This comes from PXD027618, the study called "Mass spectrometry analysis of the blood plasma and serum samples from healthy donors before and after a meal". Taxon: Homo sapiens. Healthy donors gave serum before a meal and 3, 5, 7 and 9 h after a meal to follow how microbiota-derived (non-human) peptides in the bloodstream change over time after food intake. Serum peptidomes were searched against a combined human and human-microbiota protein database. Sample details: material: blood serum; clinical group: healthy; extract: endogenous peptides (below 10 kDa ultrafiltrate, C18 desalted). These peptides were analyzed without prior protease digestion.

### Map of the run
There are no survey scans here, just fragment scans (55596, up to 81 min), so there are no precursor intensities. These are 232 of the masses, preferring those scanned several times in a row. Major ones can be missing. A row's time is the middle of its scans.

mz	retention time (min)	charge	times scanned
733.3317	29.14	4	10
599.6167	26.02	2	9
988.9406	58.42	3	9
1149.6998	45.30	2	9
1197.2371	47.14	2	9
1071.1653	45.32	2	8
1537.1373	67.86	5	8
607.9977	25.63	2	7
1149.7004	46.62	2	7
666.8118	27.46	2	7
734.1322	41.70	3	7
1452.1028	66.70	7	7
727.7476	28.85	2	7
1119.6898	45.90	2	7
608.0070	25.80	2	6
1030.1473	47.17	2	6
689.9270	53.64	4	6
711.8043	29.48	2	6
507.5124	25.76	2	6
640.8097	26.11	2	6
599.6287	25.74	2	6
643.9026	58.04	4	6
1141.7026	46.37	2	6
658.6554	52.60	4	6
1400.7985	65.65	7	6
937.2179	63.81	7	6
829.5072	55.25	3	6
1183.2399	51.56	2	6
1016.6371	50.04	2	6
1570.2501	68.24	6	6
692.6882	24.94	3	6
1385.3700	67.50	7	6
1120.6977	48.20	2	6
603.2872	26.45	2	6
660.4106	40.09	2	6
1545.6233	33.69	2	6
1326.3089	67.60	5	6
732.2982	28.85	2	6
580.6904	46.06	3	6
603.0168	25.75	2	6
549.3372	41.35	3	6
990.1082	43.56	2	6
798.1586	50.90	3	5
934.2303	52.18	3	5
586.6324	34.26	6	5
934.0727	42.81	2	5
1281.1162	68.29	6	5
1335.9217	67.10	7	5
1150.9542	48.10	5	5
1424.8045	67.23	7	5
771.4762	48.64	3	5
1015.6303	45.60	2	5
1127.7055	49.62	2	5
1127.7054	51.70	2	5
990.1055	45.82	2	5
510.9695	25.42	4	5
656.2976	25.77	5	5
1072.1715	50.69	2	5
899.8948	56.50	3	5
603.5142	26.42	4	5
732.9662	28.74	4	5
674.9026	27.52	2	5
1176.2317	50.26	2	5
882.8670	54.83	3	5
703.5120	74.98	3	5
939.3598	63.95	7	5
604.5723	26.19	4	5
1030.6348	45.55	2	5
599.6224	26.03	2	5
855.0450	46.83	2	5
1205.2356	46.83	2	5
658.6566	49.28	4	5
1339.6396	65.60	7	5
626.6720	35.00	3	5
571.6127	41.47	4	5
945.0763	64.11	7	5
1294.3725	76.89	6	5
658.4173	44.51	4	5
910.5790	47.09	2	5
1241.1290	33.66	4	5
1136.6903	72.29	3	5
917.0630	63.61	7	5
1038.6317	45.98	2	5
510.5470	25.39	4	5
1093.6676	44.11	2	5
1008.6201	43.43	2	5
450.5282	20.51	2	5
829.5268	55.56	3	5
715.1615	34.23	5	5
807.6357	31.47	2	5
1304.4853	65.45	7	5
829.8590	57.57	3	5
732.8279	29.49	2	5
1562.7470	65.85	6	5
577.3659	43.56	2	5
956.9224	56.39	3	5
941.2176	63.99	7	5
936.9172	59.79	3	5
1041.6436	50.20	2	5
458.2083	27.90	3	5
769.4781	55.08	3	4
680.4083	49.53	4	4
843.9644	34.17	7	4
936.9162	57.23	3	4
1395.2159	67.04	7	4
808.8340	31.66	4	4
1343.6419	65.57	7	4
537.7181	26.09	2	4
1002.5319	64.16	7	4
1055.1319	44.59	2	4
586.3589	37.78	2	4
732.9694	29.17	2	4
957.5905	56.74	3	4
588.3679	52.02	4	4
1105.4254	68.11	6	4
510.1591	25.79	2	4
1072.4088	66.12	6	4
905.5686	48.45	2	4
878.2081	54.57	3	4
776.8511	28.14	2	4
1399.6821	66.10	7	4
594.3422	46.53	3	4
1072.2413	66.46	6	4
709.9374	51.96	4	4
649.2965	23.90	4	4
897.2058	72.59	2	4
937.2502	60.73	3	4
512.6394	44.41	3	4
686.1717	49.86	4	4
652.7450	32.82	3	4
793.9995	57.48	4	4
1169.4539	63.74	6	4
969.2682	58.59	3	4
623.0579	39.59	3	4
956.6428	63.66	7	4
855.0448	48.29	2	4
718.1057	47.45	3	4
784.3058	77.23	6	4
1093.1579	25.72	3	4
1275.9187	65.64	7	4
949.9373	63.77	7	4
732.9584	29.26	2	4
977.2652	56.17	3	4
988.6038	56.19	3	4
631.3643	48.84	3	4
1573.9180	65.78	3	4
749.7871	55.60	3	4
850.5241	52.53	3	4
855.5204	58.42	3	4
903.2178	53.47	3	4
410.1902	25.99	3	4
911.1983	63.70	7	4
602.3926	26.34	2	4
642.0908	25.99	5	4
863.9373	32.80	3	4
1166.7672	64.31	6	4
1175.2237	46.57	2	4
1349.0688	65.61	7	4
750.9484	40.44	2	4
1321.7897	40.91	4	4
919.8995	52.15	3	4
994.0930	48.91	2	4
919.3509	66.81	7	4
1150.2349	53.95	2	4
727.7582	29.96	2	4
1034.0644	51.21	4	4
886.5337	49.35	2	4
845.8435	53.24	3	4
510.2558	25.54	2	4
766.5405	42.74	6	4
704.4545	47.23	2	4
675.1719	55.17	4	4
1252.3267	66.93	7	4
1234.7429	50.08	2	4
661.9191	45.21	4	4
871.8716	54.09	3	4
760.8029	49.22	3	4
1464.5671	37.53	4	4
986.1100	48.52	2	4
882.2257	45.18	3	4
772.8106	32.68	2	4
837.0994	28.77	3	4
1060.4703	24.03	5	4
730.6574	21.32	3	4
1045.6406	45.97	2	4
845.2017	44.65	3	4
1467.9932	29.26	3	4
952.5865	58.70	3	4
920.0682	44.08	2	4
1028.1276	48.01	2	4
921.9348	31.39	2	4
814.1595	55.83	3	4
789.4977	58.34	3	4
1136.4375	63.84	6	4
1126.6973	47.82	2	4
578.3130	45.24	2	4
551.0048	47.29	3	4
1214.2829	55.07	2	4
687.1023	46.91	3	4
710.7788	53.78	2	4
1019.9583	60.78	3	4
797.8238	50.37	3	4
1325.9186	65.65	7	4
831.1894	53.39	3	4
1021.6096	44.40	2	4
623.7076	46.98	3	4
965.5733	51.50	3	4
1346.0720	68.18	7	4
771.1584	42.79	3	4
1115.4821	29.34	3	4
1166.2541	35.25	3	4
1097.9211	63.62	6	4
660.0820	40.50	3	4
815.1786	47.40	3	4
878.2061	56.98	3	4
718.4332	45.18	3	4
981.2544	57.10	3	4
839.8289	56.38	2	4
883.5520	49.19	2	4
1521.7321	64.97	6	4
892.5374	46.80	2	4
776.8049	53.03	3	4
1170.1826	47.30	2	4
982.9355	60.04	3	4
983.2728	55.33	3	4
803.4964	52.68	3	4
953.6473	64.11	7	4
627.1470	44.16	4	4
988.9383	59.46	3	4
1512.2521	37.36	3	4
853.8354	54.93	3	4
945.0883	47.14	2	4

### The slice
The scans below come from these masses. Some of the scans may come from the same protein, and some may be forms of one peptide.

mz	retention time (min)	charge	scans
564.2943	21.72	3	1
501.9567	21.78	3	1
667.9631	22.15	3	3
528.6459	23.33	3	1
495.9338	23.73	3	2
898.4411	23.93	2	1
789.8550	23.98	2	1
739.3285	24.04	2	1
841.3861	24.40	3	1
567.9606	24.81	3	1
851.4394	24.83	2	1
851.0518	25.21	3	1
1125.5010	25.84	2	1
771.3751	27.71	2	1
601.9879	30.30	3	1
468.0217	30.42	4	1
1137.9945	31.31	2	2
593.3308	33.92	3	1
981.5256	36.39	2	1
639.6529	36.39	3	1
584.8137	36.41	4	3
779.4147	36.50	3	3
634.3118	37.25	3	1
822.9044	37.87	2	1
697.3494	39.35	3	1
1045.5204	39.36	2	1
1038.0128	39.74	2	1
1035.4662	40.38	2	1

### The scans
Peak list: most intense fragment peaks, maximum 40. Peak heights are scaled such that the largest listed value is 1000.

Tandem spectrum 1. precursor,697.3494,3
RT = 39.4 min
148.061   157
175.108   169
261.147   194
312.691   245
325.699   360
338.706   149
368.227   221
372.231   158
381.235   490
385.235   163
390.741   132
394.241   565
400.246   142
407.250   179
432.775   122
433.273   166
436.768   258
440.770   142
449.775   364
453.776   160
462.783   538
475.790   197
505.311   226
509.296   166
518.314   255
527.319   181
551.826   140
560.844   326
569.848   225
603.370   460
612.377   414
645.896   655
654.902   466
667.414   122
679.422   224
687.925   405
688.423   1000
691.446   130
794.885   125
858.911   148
Peak labels: 148.061 (y1); 261.147 (y2); 794.885 (b14++); 858.911 (b15++)
Likeliest peptide: AKPKEADESLNFEEQILE, probability 60%; else another sequence or form, probability 40%
Source protein: Talin-1 (TLN1, Q9Y490), if the peptide is right

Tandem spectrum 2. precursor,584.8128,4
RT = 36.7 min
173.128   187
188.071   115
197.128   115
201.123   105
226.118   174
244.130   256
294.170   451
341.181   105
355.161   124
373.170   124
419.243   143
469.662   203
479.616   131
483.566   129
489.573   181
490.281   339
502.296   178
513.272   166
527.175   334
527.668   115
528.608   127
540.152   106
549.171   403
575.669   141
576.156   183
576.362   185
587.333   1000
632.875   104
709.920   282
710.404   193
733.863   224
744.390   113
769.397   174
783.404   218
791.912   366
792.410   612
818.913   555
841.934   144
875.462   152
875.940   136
Peak labels: 419.243 (y3); 490.281 (y4); 587.333 (y5); 294.170 (y5++); 733.863 (b13++); 489.573 (b13+++); 818.913 (b15++); 875.462 (b16++); 226.118 (internal GSV-H2O); 244.130 (internal GSV)
Likeliest peptide: [Gln->pyro-Glu]-QQYNRVGKVEHGSVALPAIMR, probability 90%
Source protein: Talin-1 (TLN1, Q9Y490)

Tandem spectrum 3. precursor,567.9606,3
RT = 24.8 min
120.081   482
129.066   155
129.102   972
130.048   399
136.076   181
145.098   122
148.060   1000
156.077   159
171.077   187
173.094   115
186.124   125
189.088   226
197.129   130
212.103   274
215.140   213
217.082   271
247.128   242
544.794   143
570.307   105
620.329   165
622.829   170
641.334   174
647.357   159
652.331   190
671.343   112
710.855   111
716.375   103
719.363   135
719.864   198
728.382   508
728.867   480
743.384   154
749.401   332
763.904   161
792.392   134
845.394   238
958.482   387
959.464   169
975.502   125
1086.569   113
Peak labels: 148.060 (y1); 247.128 (y2); 217.082 (b2); 845.394 (b7); 958.482 (b8); 1086.569 (b9); 622.829 (b11++); 671.343 (b12++); 728.382 (b13++); 130.048 (y1-H2O); 792.392 (y14-NH3++); 570.307 (b10-H2O++); 719.363 (b13-H2O++); 719.864 (b13-NH3++); 189.088 (a2); 212.103 (internal PN)
Likeliest peptide: TDTERLELKASPNVE, probability 99%
Source protein: Lipopolysaccharide-responsive and beige-like anchor protein (LRBA, P50851)

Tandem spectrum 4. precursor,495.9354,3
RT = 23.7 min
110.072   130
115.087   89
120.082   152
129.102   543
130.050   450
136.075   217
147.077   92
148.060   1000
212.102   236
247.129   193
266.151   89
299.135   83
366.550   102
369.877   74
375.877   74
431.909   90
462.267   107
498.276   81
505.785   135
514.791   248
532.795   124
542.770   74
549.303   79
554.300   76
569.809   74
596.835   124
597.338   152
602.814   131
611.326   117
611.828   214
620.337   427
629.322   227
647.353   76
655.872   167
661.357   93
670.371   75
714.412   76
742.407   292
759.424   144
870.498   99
Against scan 3, this peptide measures about 216.08 Da lighter. Shared peaks include scan 3's y1 and y2. Shifted by that mass, divided by the ion's charge: that scan's b7 to 629.322 (b5 here), b8 to 742.407 (b6 here), b9 to 870.498 (b7 here), b11++ to 514.791 (b9++ here), b13++ to 620.337 (b11++ here).
Peak labels: 148.060 (y1); 247.129 (y2); 629.322 (b5); 742.407 (b6); 870.498 (b7); 514.791 (b9++); 620.337 (b11++); 130.050 (y1-H2O); 462.267 (b8-H2O++); 505.785 (b9-H2O++); 611.828 (b11-NH3++); 661.357 (b12-NH3++); 714.412 (a6); 212.102 (internal PN); 299.135 (internal SPN)
Likeliest peptide: TERLELKASPNVE, probability 99%
Source protein: Lipopolysaccharide-responsive and beige-like anchor protein (LRBA, P50851)

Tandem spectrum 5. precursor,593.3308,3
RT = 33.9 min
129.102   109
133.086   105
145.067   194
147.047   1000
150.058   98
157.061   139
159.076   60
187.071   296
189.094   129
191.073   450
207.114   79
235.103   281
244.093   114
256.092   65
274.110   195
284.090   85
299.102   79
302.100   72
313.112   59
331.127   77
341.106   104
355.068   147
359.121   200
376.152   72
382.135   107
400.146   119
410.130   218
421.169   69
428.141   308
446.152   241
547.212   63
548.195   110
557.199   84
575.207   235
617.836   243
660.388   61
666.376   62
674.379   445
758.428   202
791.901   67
Peak labels: 150.058 (y1); 617.836 (b12++); 674.379 (b13++); 758.428 (b15++)
Likeliest peptide: NRVGKVEHGSVALPAIM, probability 90%
Source protein: Talin-1 (TLN1, Q9Y490)

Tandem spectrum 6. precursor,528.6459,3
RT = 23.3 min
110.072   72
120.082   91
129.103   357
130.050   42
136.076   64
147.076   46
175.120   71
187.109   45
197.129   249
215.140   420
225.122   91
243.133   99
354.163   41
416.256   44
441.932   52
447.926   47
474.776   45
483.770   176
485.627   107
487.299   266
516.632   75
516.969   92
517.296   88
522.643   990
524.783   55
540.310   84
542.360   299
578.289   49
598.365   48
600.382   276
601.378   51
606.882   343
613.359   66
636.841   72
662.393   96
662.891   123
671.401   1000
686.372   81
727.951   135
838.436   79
Peak labels: 175.120 (y1); 487.299 (y4); 600.382 (y5); 542.360 (y9++); 606.882 (y10++); 671.401 (y11++); 727.951 (y12++); 243.133 (b2); 598.365 (y10-NH3++); 662.393 (y11-H2O++); 662.891 (y11-NH3++); 225.122 (b2-H2O); 354.163 (b3-H2O); 838.436 (b7-H2O); 483.770 (b8-H2O++); 540.310 (b9-H2O++); 215.140 (a2); 522.643 (parent-H2O+++)
Likeliest peptide: ELEEARKKLAQIR, probability 99%
Source protein: Talin-1 (TLN1, Q9Y490) (or a close relative)

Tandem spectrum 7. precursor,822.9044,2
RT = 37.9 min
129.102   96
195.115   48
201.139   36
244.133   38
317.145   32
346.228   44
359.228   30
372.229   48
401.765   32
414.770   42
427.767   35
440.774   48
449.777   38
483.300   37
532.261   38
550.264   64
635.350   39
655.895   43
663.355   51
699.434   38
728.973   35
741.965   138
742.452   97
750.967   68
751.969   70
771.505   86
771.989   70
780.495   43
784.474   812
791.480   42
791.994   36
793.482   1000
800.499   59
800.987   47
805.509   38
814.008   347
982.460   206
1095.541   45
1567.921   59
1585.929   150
Peak labels: 982.460 (y8); 1095.541 (y9); 550.264 (b4); 663.355 (b5); 532.261 (b4-H2O)
Likeliest peptide: [Gln->pyro-Glu]-QYKFLPSELRDEH, probability 60%; else another sequence or form, probability 40%
Source protein: Talin-1 (TLN1, Q9Y490), if the peptide is right

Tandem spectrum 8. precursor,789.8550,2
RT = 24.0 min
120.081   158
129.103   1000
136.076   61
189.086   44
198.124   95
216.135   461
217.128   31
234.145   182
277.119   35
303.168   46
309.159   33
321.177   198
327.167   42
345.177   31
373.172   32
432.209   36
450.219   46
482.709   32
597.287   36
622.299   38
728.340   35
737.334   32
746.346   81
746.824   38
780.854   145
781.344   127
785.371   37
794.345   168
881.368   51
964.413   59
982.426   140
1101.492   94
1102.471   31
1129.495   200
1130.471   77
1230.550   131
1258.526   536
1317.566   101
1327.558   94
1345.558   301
Peak labels: 234.145 (y2); 321.177 (y3); 450.219 (y4); 597.287 (y5); 785.371 (y7); 189.086 (b2); 622.299 (b5); 794.345 (b7); 881.368 (b8); 982.426 (b9); 1129.495 (b10); 1258.526 (b11); 1345.558 (b12); 737.334 (b13++); 216.135 (y2-H2O); 303.168 (y3-H2O); 432.209 (y4-H2O); 964.413 (b9-H2O); 482.709 (b9-H2O++); 1327.558 (b12-H2O); 728.340 (b13-H2O++); 1101.492 (a10); 1317.566 (a12); 780.854 (parent-H2O++); 781.344 (parent-NH3++); 277.119 (internal FE); 327.167 (internal ESK-H2O); 345.177 (internal ESK); 120.081 (F immonium); 136.076 (Y immonium)
Likeliest peptide: TSYNRGDSTFESKS, probability 99%
Source protein: Fibrinogen alpha chain (FGA, P02671)

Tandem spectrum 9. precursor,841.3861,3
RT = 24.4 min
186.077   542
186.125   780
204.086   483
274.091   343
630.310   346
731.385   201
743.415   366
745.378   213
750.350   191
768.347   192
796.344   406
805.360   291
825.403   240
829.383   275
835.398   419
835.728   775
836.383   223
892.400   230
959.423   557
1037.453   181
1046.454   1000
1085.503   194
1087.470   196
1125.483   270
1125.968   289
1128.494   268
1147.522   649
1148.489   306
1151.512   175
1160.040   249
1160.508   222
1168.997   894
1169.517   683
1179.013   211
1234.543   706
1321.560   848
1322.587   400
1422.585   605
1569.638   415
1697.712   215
Peak labels: 796.344 (y7); 959.423 (y8); 1046.454 (y9); 1147.522 (y10); 1234.543 (y11); 1321.560 (y12); 1422.585 (y13); 1569.638 (y14); 1697.712 (y15); 1125.483 (y20++); 1168.997 (y21++); 186.125 (b2); 825.403 (b8); 1128.494 (b21++); 1179.013 (b22++); 1160.508 (y21-NH3++); 835.398 (parent-H2O+++); 835.728 (parent-H2O+++ iso1)
Likeliest peptide: GKSSSYSKQFTSSTSYNRGDSTF, probability 99%
Source protein: Fibrinogen alpha chain (FGA, P02671)

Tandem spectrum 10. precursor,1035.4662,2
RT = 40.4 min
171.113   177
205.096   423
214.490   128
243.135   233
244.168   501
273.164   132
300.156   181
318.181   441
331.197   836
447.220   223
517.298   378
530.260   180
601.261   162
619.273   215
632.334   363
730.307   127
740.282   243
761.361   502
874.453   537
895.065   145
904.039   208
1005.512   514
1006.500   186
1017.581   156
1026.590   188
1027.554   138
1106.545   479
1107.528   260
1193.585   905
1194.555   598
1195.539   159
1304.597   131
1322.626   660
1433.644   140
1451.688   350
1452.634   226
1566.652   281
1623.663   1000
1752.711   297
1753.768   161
Peak labels: 244.168 (y2); 331.197 (y3); 517.298 (y5); 632.334 (y6); 761.361 (y7); 874.453 (y8); 1106.545 (y10); 1193.585 (y11); 1322.626 (y12); 205.096 (b2); 318.181 (b3); 447.220 (b4); 619.273 (b6); 1304.597 (y12-H2O); 1433.644 (y13-H2O); 601.261 (b6-H2O); 730.307 (b7-H2O); 171.113 (internal GL); 243.135 (internal LE); 300.156 (internal GLE)
Likeliest peptide: FGLEGDEESTMLEDSVSPK, probability 99%
Source protein: Talin-1 (TLN1, Q9Y490)

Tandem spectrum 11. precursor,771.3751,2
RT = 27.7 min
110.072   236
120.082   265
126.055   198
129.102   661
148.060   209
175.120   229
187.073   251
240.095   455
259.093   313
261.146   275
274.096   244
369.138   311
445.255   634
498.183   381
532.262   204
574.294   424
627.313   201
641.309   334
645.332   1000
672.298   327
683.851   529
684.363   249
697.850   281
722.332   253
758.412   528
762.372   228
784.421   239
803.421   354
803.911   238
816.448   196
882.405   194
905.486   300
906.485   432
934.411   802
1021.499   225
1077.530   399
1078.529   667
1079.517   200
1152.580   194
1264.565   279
Peak labels: 148.060 (y1); 261.146 (y2); 532.262 (y5); 816.448 (y7); 240.095 (b2); 369.138 (b3); 498.183 (b4); 882.405 (b7); 1152.580 (b10); 641.309 (b11++); 697.850 (b12++); 1264.565 (b11-NH3); 762.372 (parent-H2O++)
Likeliest peptide: [Gln->pyro-Glu]-QQEELDRKAAELE, probability 99%
Source protein: Secretory carrier-associated membrane protein 2 (SCAMP2, O15127)

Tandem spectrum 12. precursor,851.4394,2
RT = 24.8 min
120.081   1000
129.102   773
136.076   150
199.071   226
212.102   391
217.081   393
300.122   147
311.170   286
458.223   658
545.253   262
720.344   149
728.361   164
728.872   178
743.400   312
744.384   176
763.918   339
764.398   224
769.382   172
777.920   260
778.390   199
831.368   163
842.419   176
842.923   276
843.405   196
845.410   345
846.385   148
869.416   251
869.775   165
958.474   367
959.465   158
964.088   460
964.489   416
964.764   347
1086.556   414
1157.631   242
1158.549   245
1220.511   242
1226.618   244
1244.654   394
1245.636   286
Same neutral mass as scan 3, at another charge and at about the same time. The peaks in common include that scan's b2, b7 and b8.
Peak labels: 458.223 (y4); 545.253 (y5); 744.384 (y7); 743.400 (y13++); 217.081 (b2); 845.410 (b7); 958.474 (b8); 1157.631 (b10); 1244.654 (b11); 777.920 (b14++); 199.071 (b2-H2O); 300.122 (b3-H2O); 1226.618 (b11-H2O); 769.382 (b14-NH3++); 842.419 (parent-H2O++); 842.923 (parent-NH3++); 311.170 (internal PNV)
Likeliest peptide: TDTERLELKASPNVE, probability 90%
Source protein: Lipopolysaccharide-responsive and beige-like anchor protein (LRBA, P50851)

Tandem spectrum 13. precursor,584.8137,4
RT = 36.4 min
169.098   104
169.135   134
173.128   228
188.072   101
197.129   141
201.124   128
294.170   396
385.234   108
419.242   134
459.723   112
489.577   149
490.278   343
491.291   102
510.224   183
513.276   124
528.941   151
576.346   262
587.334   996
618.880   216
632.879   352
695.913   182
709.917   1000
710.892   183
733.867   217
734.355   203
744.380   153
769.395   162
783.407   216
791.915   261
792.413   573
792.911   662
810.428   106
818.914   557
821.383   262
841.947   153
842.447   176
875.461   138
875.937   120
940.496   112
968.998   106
Same precursor as scan 2 and at about the same time. Shared peaks include that scan's b13++, b13+++, b15++, b16++, y3, y4, y5 and y5++.
Peak labels: 419.242 (y3); 490.278 (y4); 587.334 (y5); 294.170 (y5++); 733.867 (b13++); 489.577 (b13+++); 783.407 (b14++); 818.914 (b15++); 875.461 (b16++)
Likeliest peptide: [Gln->pyro-Glu]-QQYNRVGKVEHGSVALPAIMR, probability 90%
Source protein: Talin-1 (TLN1, Q9Y490)

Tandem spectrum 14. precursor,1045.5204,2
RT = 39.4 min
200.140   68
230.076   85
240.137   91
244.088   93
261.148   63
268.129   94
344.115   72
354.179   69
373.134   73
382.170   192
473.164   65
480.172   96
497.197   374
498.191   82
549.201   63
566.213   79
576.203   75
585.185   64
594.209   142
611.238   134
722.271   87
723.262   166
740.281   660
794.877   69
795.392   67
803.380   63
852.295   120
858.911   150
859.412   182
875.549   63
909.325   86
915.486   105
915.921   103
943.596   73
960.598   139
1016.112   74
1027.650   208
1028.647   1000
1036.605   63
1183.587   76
Peak labels: 261.148 (y2); 200.140 (b2); 1183.587 (b11); 794.877 (b14++); 858.911 (b15++); 859.412 (b15++ iso1)
Likeliest peptide: AKPKEADESLNFEEQILE, probability 90%
Source protein: Talin-1 (TLN1, Q9Y490)

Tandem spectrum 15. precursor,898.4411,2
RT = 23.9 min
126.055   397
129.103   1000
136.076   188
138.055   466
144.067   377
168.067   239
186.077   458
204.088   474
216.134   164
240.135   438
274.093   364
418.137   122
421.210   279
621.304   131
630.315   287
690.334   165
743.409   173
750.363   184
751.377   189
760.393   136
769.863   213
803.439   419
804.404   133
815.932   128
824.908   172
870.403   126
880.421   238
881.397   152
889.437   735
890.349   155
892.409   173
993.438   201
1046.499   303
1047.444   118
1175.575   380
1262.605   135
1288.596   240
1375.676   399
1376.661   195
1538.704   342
Peak labels: 690.334 (y5); 803.439 (y6); 1046.499 (y8); 1175.575 (y9); 1375.676 (y11); 1538.704 (y12); 769.863 (y12++); 421.210 (b3); 750.363 (b6); 993.438 (b8); 760.393 (b12++); 824.908 (b13++); 240.135 (b2-H2O); 751.377 (b12-H2O++); 889.437 (parent-H2O++); 136.076 (Y immonium)
Likeliest peptide: EKYSLEQDIREKEE, probability 99%
Source protein: Epidermal growth factor receptor substrate 15-like 1 (EPS15L1, Q9UBC2)

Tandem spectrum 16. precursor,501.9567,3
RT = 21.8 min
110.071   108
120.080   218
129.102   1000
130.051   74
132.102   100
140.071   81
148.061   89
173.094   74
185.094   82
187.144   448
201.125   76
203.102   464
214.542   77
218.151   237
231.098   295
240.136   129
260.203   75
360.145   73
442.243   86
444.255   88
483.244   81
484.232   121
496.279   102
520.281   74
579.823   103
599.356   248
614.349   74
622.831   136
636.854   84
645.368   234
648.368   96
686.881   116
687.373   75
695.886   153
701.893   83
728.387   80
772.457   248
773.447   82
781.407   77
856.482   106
Peak labels: 132.102 (y1); 520.281 (y4); 648.368 (y5); 645.368 (y10++); 701.893 (y11++); 599.356 (b5); 728.387 (b6); 856.482 (b7); 622.831 (b10++); 686.881 (b11++); 444.255 (y7-H2O++); 579.823 (y9-H2O++); 636.854 (y10-NH3++); 187.144 (a2); 496.279 (parent-NH3+++)
Likeliest peptide: TLLRDEKKMEKL, probability 99%
Source protein: Talin-1 (TLN1, Q9Y490)

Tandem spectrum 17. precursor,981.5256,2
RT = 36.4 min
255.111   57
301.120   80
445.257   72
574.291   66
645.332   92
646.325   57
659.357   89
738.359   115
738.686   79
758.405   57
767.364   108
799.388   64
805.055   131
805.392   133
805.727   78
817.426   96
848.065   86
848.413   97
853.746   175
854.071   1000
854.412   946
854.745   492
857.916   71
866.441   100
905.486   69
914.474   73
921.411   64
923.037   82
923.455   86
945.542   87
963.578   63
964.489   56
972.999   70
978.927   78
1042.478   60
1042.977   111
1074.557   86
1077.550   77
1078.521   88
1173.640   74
Peak labels: 659.357 (b5); 817.426 (b7); 945.542 (b8); 1074.557 (b9); 1173.640 (b10); 866.441 (b16++); 857.916 (b16-NH3++); 914.474 (b17-NH3++); 972.999 (parent-NH3++)
Likeliest peptide: RQFVQSAKEVANSTANLV, probability 90%
Source protein: Talin-1 (TLN1, Q9Y490)

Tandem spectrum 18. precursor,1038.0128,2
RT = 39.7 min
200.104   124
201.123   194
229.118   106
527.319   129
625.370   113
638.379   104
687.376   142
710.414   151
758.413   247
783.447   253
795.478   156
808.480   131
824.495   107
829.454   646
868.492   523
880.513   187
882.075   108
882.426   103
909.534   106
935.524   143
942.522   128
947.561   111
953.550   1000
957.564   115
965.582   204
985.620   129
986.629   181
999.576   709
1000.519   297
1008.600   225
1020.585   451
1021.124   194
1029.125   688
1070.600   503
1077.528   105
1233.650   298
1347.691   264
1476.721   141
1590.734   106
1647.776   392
Peak labels: 687.376 (y7); 758.413 (y8); 829.454 (y9); 942.522 (y10); 999.576 (y11); 1070.600 (y12); 1233.650 (y13); 1347.691 (y14); 1476.721 (y15); 1647.776 (y17); 229.118 (b2); 201.123 (a2)
Likeliest peptide: EVAQGNENYAGIAARDVAGGL, probability 99%
Source protein: Talin-1 (TLN1, Q9Y490)

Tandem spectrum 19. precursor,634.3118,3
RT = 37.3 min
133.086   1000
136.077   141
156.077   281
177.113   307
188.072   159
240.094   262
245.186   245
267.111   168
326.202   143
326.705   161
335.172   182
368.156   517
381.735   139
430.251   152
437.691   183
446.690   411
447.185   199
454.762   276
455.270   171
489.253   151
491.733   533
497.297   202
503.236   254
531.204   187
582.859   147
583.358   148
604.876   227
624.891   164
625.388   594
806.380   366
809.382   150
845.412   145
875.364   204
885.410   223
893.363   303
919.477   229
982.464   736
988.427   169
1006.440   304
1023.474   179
Peak labels: 156.077 (y1); 335.172 (y5++); 885.410 (y7); 982.464 (y8); 491.733 (y8++); 240.094 (b2); 368.156 (b3); 806.380 (b6); 919.477 (b7); 267.111 (y2-H2O); 136.077 (Y immonium)
Likeliest peptide: [Gln->pyro-Glu]-QQQYKFLPSELRDEH, probability 99%
Source protein: Talin-1 (TLN1, Q9Y490)

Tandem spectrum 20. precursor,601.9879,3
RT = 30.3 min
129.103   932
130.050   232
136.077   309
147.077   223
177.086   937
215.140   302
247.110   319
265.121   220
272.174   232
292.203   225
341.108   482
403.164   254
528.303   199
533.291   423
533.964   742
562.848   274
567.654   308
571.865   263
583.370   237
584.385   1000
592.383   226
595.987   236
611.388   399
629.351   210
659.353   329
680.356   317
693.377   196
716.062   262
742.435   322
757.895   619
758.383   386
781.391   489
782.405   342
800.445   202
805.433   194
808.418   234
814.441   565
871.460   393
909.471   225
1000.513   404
Peak labels: 177.086 (y2); 611.388 (b5); 742.435 (b6); 871.460 (b7); 1000.513 (b8); 693.377 (b11++); 757.895 (b12++); 814.441 (b13++); 805.433 (b13-H2O++); 595.987 (parent-H2O+++)
Likeliest peptide: LVRELMEEKKEEITG, probability 99%
Source protein: Talin-1 (TLN1, Q9Y490)

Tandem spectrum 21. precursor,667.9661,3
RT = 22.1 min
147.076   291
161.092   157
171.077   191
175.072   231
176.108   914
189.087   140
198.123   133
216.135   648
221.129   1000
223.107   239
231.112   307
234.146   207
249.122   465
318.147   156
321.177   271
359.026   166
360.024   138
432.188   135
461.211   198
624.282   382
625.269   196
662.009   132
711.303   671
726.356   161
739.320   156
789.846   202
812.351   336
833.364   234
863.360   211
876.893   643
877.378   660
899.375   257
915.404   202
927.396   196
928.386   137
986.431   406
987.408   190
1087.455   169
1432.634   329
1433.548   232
Peak labels: 461.211 (y4); 231.112 (y4++); 624.282 (y5); 711.303 (y6); 812.351 (y7); 899.375 (y8); 986.431 (y9); 1087.455 (y10); 175.072 (b2); 915.404 (b8); 147.076 (a2)
Likeliest peptide: SSSYSKQFTSSTSYNRGD, probability 90%
Source protein: Fibrinogen alpha chain (FGA, P02671)

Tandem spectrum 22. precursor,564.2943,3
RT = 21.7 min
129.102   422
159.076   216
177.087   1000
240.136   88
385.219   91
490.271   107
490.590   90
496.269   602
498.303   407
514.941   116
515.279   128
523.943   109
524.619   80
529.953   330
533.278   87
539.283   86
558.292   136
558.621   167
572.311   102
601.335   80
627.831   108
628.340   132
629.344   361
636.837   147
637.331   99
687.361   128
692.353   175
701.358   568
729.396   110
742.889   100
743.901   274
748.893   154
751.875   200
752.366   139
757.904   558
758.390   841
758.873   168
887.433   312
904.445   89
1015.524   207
Against scan 20, the neutral mass is about 113.08 Da lighter. Shared peaks include scan 20's y2. Shifted by that mass, divided by the ion's charge: scan 20's b5 to 498.303 (b4 here), b6 to 629.344 (b5 here), b7 to 758.390 (b6 here), b8 to 887.433 (b7 here), b11++ to 636.837 (b10++ here).
Peak labels: 177.087 (y2); 385.219 (b3); 498.303 (b4); 629.344 (b5); 758.390 (b6); 887.433 (b7); 1015.524 (b8); 572.311 (b9++); 636.837 (b10++); 701.358 (b11++); 757.904 (b12++); 159.076 (y2-H2O); 627.831 (b10-H2O++); 692.353 (b11-H2O++); 748.893 (b12-H2O++); 558.292 (parent-H2O+++); 558.621 (parent-NH3+++); 515.279 (internal EEKK)
Likeliest peptide: VRELMEEKKEEITG, probability 99%
Source protein: Talin-1 (TLN1, Q9Y490)

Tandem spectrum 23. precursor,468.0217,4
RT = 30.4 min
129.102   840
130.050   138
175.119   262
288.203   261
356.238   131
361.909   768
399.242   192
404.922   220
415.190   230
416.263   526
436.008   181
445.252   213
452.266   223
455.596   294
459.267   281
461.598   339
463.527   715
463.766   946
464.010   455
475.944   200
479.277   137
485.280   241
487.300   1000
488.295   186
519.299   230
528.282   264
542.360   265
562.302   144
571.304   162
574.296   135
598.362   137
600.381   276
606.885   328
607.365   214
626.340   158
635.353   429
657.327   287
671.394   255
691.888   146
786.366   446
Compared with scan 6, this peptide measures about 285.14 Da heavier. Recurring here: that scan's y1, y4, y5, y9++, y10++ and y11++. Moved by the same mass: scan 6's b2 to 528.282 (b4 here).
Peak labels: 175.119 (y1); 288.203 (y2); 416.263 (y3); 487.300 (y4); 600.381 (y5); 542.360 (y9++); 361.909 (y9+++); 606.885 (y10++); 404.922 (y10+++); 671.394 (y11++); 415.190 (b3); 528.282 (b4); 657.327 (b5); 786.366 (b6); 571.304 (b9++); 635.353 (b10++); 691.888 (b11++); 461.598 (b11+++); 485.280 (b12+++); 399.242 (y3-NH3); 598.362 (y10-NH3++); 562.302 (b9-H2O++); 626.340 (b10-H2O++); 463.527 (parent-H2O++++); 463.766 (parent-NH3++++)
Likeliest peptide: ERELEEARKKLAQIR, probability 99%
Source protein: Talin-1 (TLN1, Q9Y490) (or a close relative)

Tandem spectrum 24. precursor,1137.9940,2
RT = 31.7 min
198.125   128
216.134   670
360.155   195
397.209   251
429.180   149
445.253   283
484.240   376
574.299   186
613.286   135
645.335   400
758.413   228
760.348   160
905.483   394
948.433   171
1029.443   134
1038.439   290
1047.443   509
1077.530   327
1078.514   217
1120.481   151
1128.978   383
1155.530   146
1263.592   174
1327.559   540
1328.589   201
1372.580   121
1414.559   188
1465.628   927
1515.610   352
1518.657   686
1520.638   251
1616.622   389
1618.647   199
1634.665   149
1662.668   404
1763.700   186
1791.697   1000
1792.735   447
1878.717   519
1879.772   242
Peak labels: 397.209 (y3); 484.240 (y4); 613.286 (y5); 760.348 (y6); 948.433 (y8); 1120.481 (y10); 360.155 (b3); 1327.559 (b12); 1414.559 (b13); 1515.610 (b14); 1047.443 (b19++); 429.180 (b4-H2O); 1038.439 (b19-H2O++); 1128.978 (parent-H2O++)
Likeliest peptide: [Gln->pyro-Glu]-QFTSSTSYNRGDSTFESKSY, probability 90%
Source protein: Fibrinogen alpha chain (FGA, P02671)

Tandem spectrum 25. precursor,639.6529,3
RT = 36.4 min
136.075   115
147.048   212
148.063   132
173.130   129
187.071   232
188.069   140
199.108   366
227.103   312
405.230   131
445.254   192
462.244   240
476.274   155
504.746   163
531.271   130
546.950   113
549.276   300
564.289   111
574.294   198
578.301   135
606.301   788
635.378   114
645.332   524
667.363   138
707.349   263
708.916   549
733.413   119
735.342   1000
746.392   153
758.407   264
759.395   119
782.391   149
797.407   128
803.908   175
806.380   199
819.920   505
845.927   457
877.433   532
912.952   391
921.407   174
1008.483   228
Peak labels: 667.363 (y5); 782.391 (y6); 1008.483 (y8); 504.746 (y8++); 797.407 (y14++); 845.927 (y15++); 564.289 (y15+++); 227.103 (b2); 199.108 (a2)
Likeliest peptide: PEPPAKTSTPEDFIRMT, probability 90%
Source protein: Talin-1 (TLN1, Q9Y490)

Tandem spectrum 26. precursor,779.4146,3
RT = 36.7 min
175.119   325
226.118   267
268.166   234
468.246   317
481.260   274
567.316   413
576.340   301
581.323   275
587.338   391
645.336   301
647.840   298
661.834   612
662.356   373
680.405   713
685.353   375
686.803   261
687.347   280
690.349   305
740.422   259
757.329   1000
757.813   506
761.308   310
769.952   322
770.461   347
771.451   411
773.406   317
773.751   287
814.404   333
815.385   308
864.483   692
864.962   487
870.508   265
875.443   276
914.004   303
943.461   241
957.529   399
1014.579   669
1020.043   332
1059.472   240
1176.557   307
Peak labels: 175.119 (y1); 587.338 (y5); 771.451 (y7); 870.508 (y8); 1014.579 (y10); 661.834 (b11++); 690.349 (b12++); 875.443 (b16++); 567.316 (y11-H2O++); 773.406 (parent-H2O+++); 773.751 (parent-NH3+++)
Likeliest peptide: [Gln->pyro-Glu]-QQYNRVGKVEHGSVALPAIMR, probability 90%
Source protein: Talin-1 (TLN1, Q9Y490)

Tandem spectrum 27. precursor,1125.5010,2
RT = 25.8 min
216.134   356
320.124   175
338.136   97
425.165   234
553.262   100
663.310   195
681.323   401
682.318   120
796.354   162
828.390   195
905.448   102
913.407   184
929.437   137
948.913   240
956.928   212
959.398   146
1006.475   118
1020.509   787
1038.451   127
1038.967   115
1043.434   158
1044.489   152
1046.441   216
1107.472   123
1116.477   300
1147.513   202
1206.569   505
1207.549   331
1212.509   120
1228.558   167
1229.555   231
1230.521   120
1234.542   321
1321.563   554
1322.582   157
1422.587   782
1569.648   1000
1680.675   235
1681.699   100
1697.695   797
Relative to scan 9, this peptide measures about 272.15 Da lighter. The peaks in common include scan 9's y7, y9, y10, y11, y12 and y13. Moved by the same mass: scan 9's b8 to 553.262 (b5 here).
Peak labels: 682.318 (y6); 796.354 (y7); 1046.441 (y9); 1147.513 (y10); 1234.542 (y11); 1321.563 (y12); 1422.587 (y13); 913.407 (y16++); 956.928 (y17++); 1038.451 (y18++); 338.136 (b3); 425.165 (b4); 553.262 (b5); 681.323 (b6); 828.390 (b7); 929.437 (b8); 948.913 (b17++); 320.124 (b3-H2O); 663.310 (b6-H2O); 1116.477 (parent-H2O++); 216.134 (internal SK)
Likeliest peptide: SSYSKQFTSSTSYNRGDSTF, probability 99%
Source protein: Fibrinogen alpha chain (FGA, P02671)

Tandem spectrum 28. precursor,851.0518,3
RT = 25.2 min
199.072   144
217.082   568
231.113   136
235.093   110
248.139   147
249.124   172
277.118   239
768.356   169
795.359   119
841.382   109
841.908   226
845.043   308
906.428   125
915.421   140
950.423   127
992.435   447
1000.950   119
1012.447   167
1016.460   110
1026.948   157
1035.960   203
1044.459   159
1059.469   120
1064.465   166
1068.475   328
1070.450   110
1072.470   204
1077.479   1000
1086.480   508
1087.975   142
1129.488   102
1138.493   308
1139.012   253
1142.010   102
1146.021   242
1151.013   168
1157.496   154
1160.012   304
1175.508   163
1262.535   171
Peak labels: 768.356 (y13++); 950.423 (y16++); 1000.950 (y17++); 1044.459 (y18++); 1087.975 (y19++); 1138.493 (y20++); 1012.447 (b18++); 992.435 (y17-NH3++); 1035.960 (y18-NH3++); 1129.488 (y20-H2O++); 248.139 (a2); 845.043 (parent-H2O+++)
Likeliest peptide: QFTSSTSYNRGDSTFESKSYKM, probability 90%
Source protein: Fibrinogen alpha chain (FGA, P02671)

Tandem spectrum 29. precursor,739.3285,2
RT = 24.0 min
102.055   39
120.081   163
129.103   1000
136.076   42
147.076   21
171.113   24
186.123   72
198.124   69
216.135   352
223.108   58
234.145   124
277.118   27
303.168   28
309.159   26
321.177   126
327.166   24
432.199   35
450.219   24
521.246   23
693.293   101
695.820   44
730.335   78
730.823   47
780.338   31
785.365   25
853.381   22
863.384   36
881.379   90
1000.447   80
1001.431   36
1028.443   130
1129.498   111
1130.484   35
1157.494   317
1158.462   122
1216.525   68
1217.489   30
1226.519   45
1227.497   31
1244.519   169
Compared with scan 8, this peptide measures about 101.05 Da lighter. The peaks in common include that scan's y2, y3, y4 and y7. Moved by the same mass: that scan's b5 to 521.246 (b4 here), b7 to 693.293 (b6 here), b9 to 881.379 (b8 here), b10 to 1028.443 (b9 here), b11 to 1157.494 (b10 here).
Peak labels: 234.145 (y2); 321.177 (y3); 450.219 (y4); 785.365 (y7); 695.820 (y12++); 521.246 (b4); 693.293 (b6); 780.338 (b7); 881.379 (b8); 1028.443 (b9); 1157.494 (b10); 1244.519 (b11); 216.135 (y2-H2O); 303.168 (y3-H2O); 1226.519 (b11-H2O); 1227.497 (b11-NH3); 223.108 (a2); 853.381 (a8); 1000.447 (a9); 1129.498 (a10); 1216.525 (a11); 730.335 (parent-H2O++); 730.823 (parent-NH3++); 277.118 (internal FE); 102.055 (E immonium); 120.081 (F immonium); 136.076 (Y immonium)
Likeliest peptide: SYNRGDSTFESKS, probability 99%
Source protein: Fibrinogen alpha chain (FGA, P02671)

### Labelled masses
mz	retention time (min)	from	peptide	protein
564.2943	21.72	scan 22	VRELMEEKKEEITG	TLN1
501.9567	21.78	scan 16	TLLRDEKKMEKL	TLN1
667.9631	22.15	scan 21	SSSYSKQFTSSTSYNRGD	FGA
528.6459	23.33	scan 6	ELEEARKKLAQIR	TLN1 (or a close relative)
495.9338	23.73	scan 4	TERLELKASPNVE	LRBA
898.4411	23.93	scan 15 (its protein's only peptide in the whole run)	EKYSLEQDIREKEE	EPS15L1 (rests on one peptide)
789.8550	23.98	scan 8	TSYNRGDSTFESKS	FGA
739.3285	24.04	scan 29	SYNRGDSTFESKS	FGA
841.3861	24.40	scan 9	GKSSSYSKQFTSSTSYNRGDSTF	FGA
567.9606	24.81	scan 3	TDTERLELKASPNVE	LRBA
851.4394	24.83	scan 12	TDTERLELKASPNVE	LRBA
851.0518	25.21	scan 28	QFTSSTSYNRGDSTFESKSYKM	FGA
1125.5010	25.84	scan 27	SSYSKQFTSSTSYNRGDSTF	FGA
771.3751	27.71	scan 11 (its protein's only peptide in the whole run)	[Gln->pyro-Glu]-QQEELDRKAAELE	SCAMP2 (rests on one peptide)
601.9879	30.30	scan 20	LVRELMEEKKEEITG	TLN1
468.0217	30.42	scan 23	ERELEEARKKLAQIR	TLN1 (or a close relative)
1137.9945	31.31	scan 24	[Gln->pyro-Glu]-QFTSSTSYNRGDSTFESKSY	FGA
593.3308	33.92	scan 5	NRVGKVEHGSVALPAIM	TLN1
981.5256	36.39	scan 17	RQFVQSAKEVANSTANLV	TLN1
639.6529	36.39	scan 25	PEPPAKTSTPEDFIRMT	TLN1
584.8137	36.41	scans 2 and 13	[Gln->pyro-Glu]-QQYNRVGKVEHGSVALPAIMR	TLN1
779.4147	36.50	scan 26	[Gln->pyro-Glu]-QQYNRVGKVEHGSVALPAIMR	TLN1
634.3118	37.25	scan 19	[Gln->pyro-Glu]-QQQYKFLPSELRDEH	TLN1
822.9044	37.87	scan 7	[Gln->pyro-Glu]-QYKFLPSELRDEH (uncertain)	TLN1, if the peptide is right
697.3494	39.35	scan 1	AKPKEADESLNFEEQILE (uncertain)	TLN1, if the peptide is right
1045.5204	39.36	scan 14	AKPKEADESLNFEEQILE	TLN1
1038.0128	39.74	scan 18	EVAQGNENYAGIAARDVAGGL	TLN1
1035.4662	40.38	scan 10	FGLEGDEESTMLEDSVSPK	TLN1

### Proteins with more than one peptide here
- Scans 2, 5, 6, 10, 13, 14, 16, 17, 18, 19, 20, 22, 23, 25 and 26: 13 peptides of Talin-1 (TLN1, Q9Y490). These scans cover residues 129-143, 150-161, 409-427, 434-454, 1108-1128, 1523-1540, 2163-2179, 2330-2347 and 2512-2541 of its 2541 residues. 2 of the peptides could also come from a close relative. Scans 1 and 7 may belong here too.
- Scans 3, 4 and 12: 2 peptides of Lipopolysaccharide-responsive and beige-like anchor protein (LRBA, P50851). These scans cover residues 1251-1265 of its 2863 residues.
- Scans 8, 9, 21, 24, 27, 28 and 29: 7 peptides of Fibrinogen alpha chain (FGA, P02671). These scans cover residues 574-603 of its 866 residues.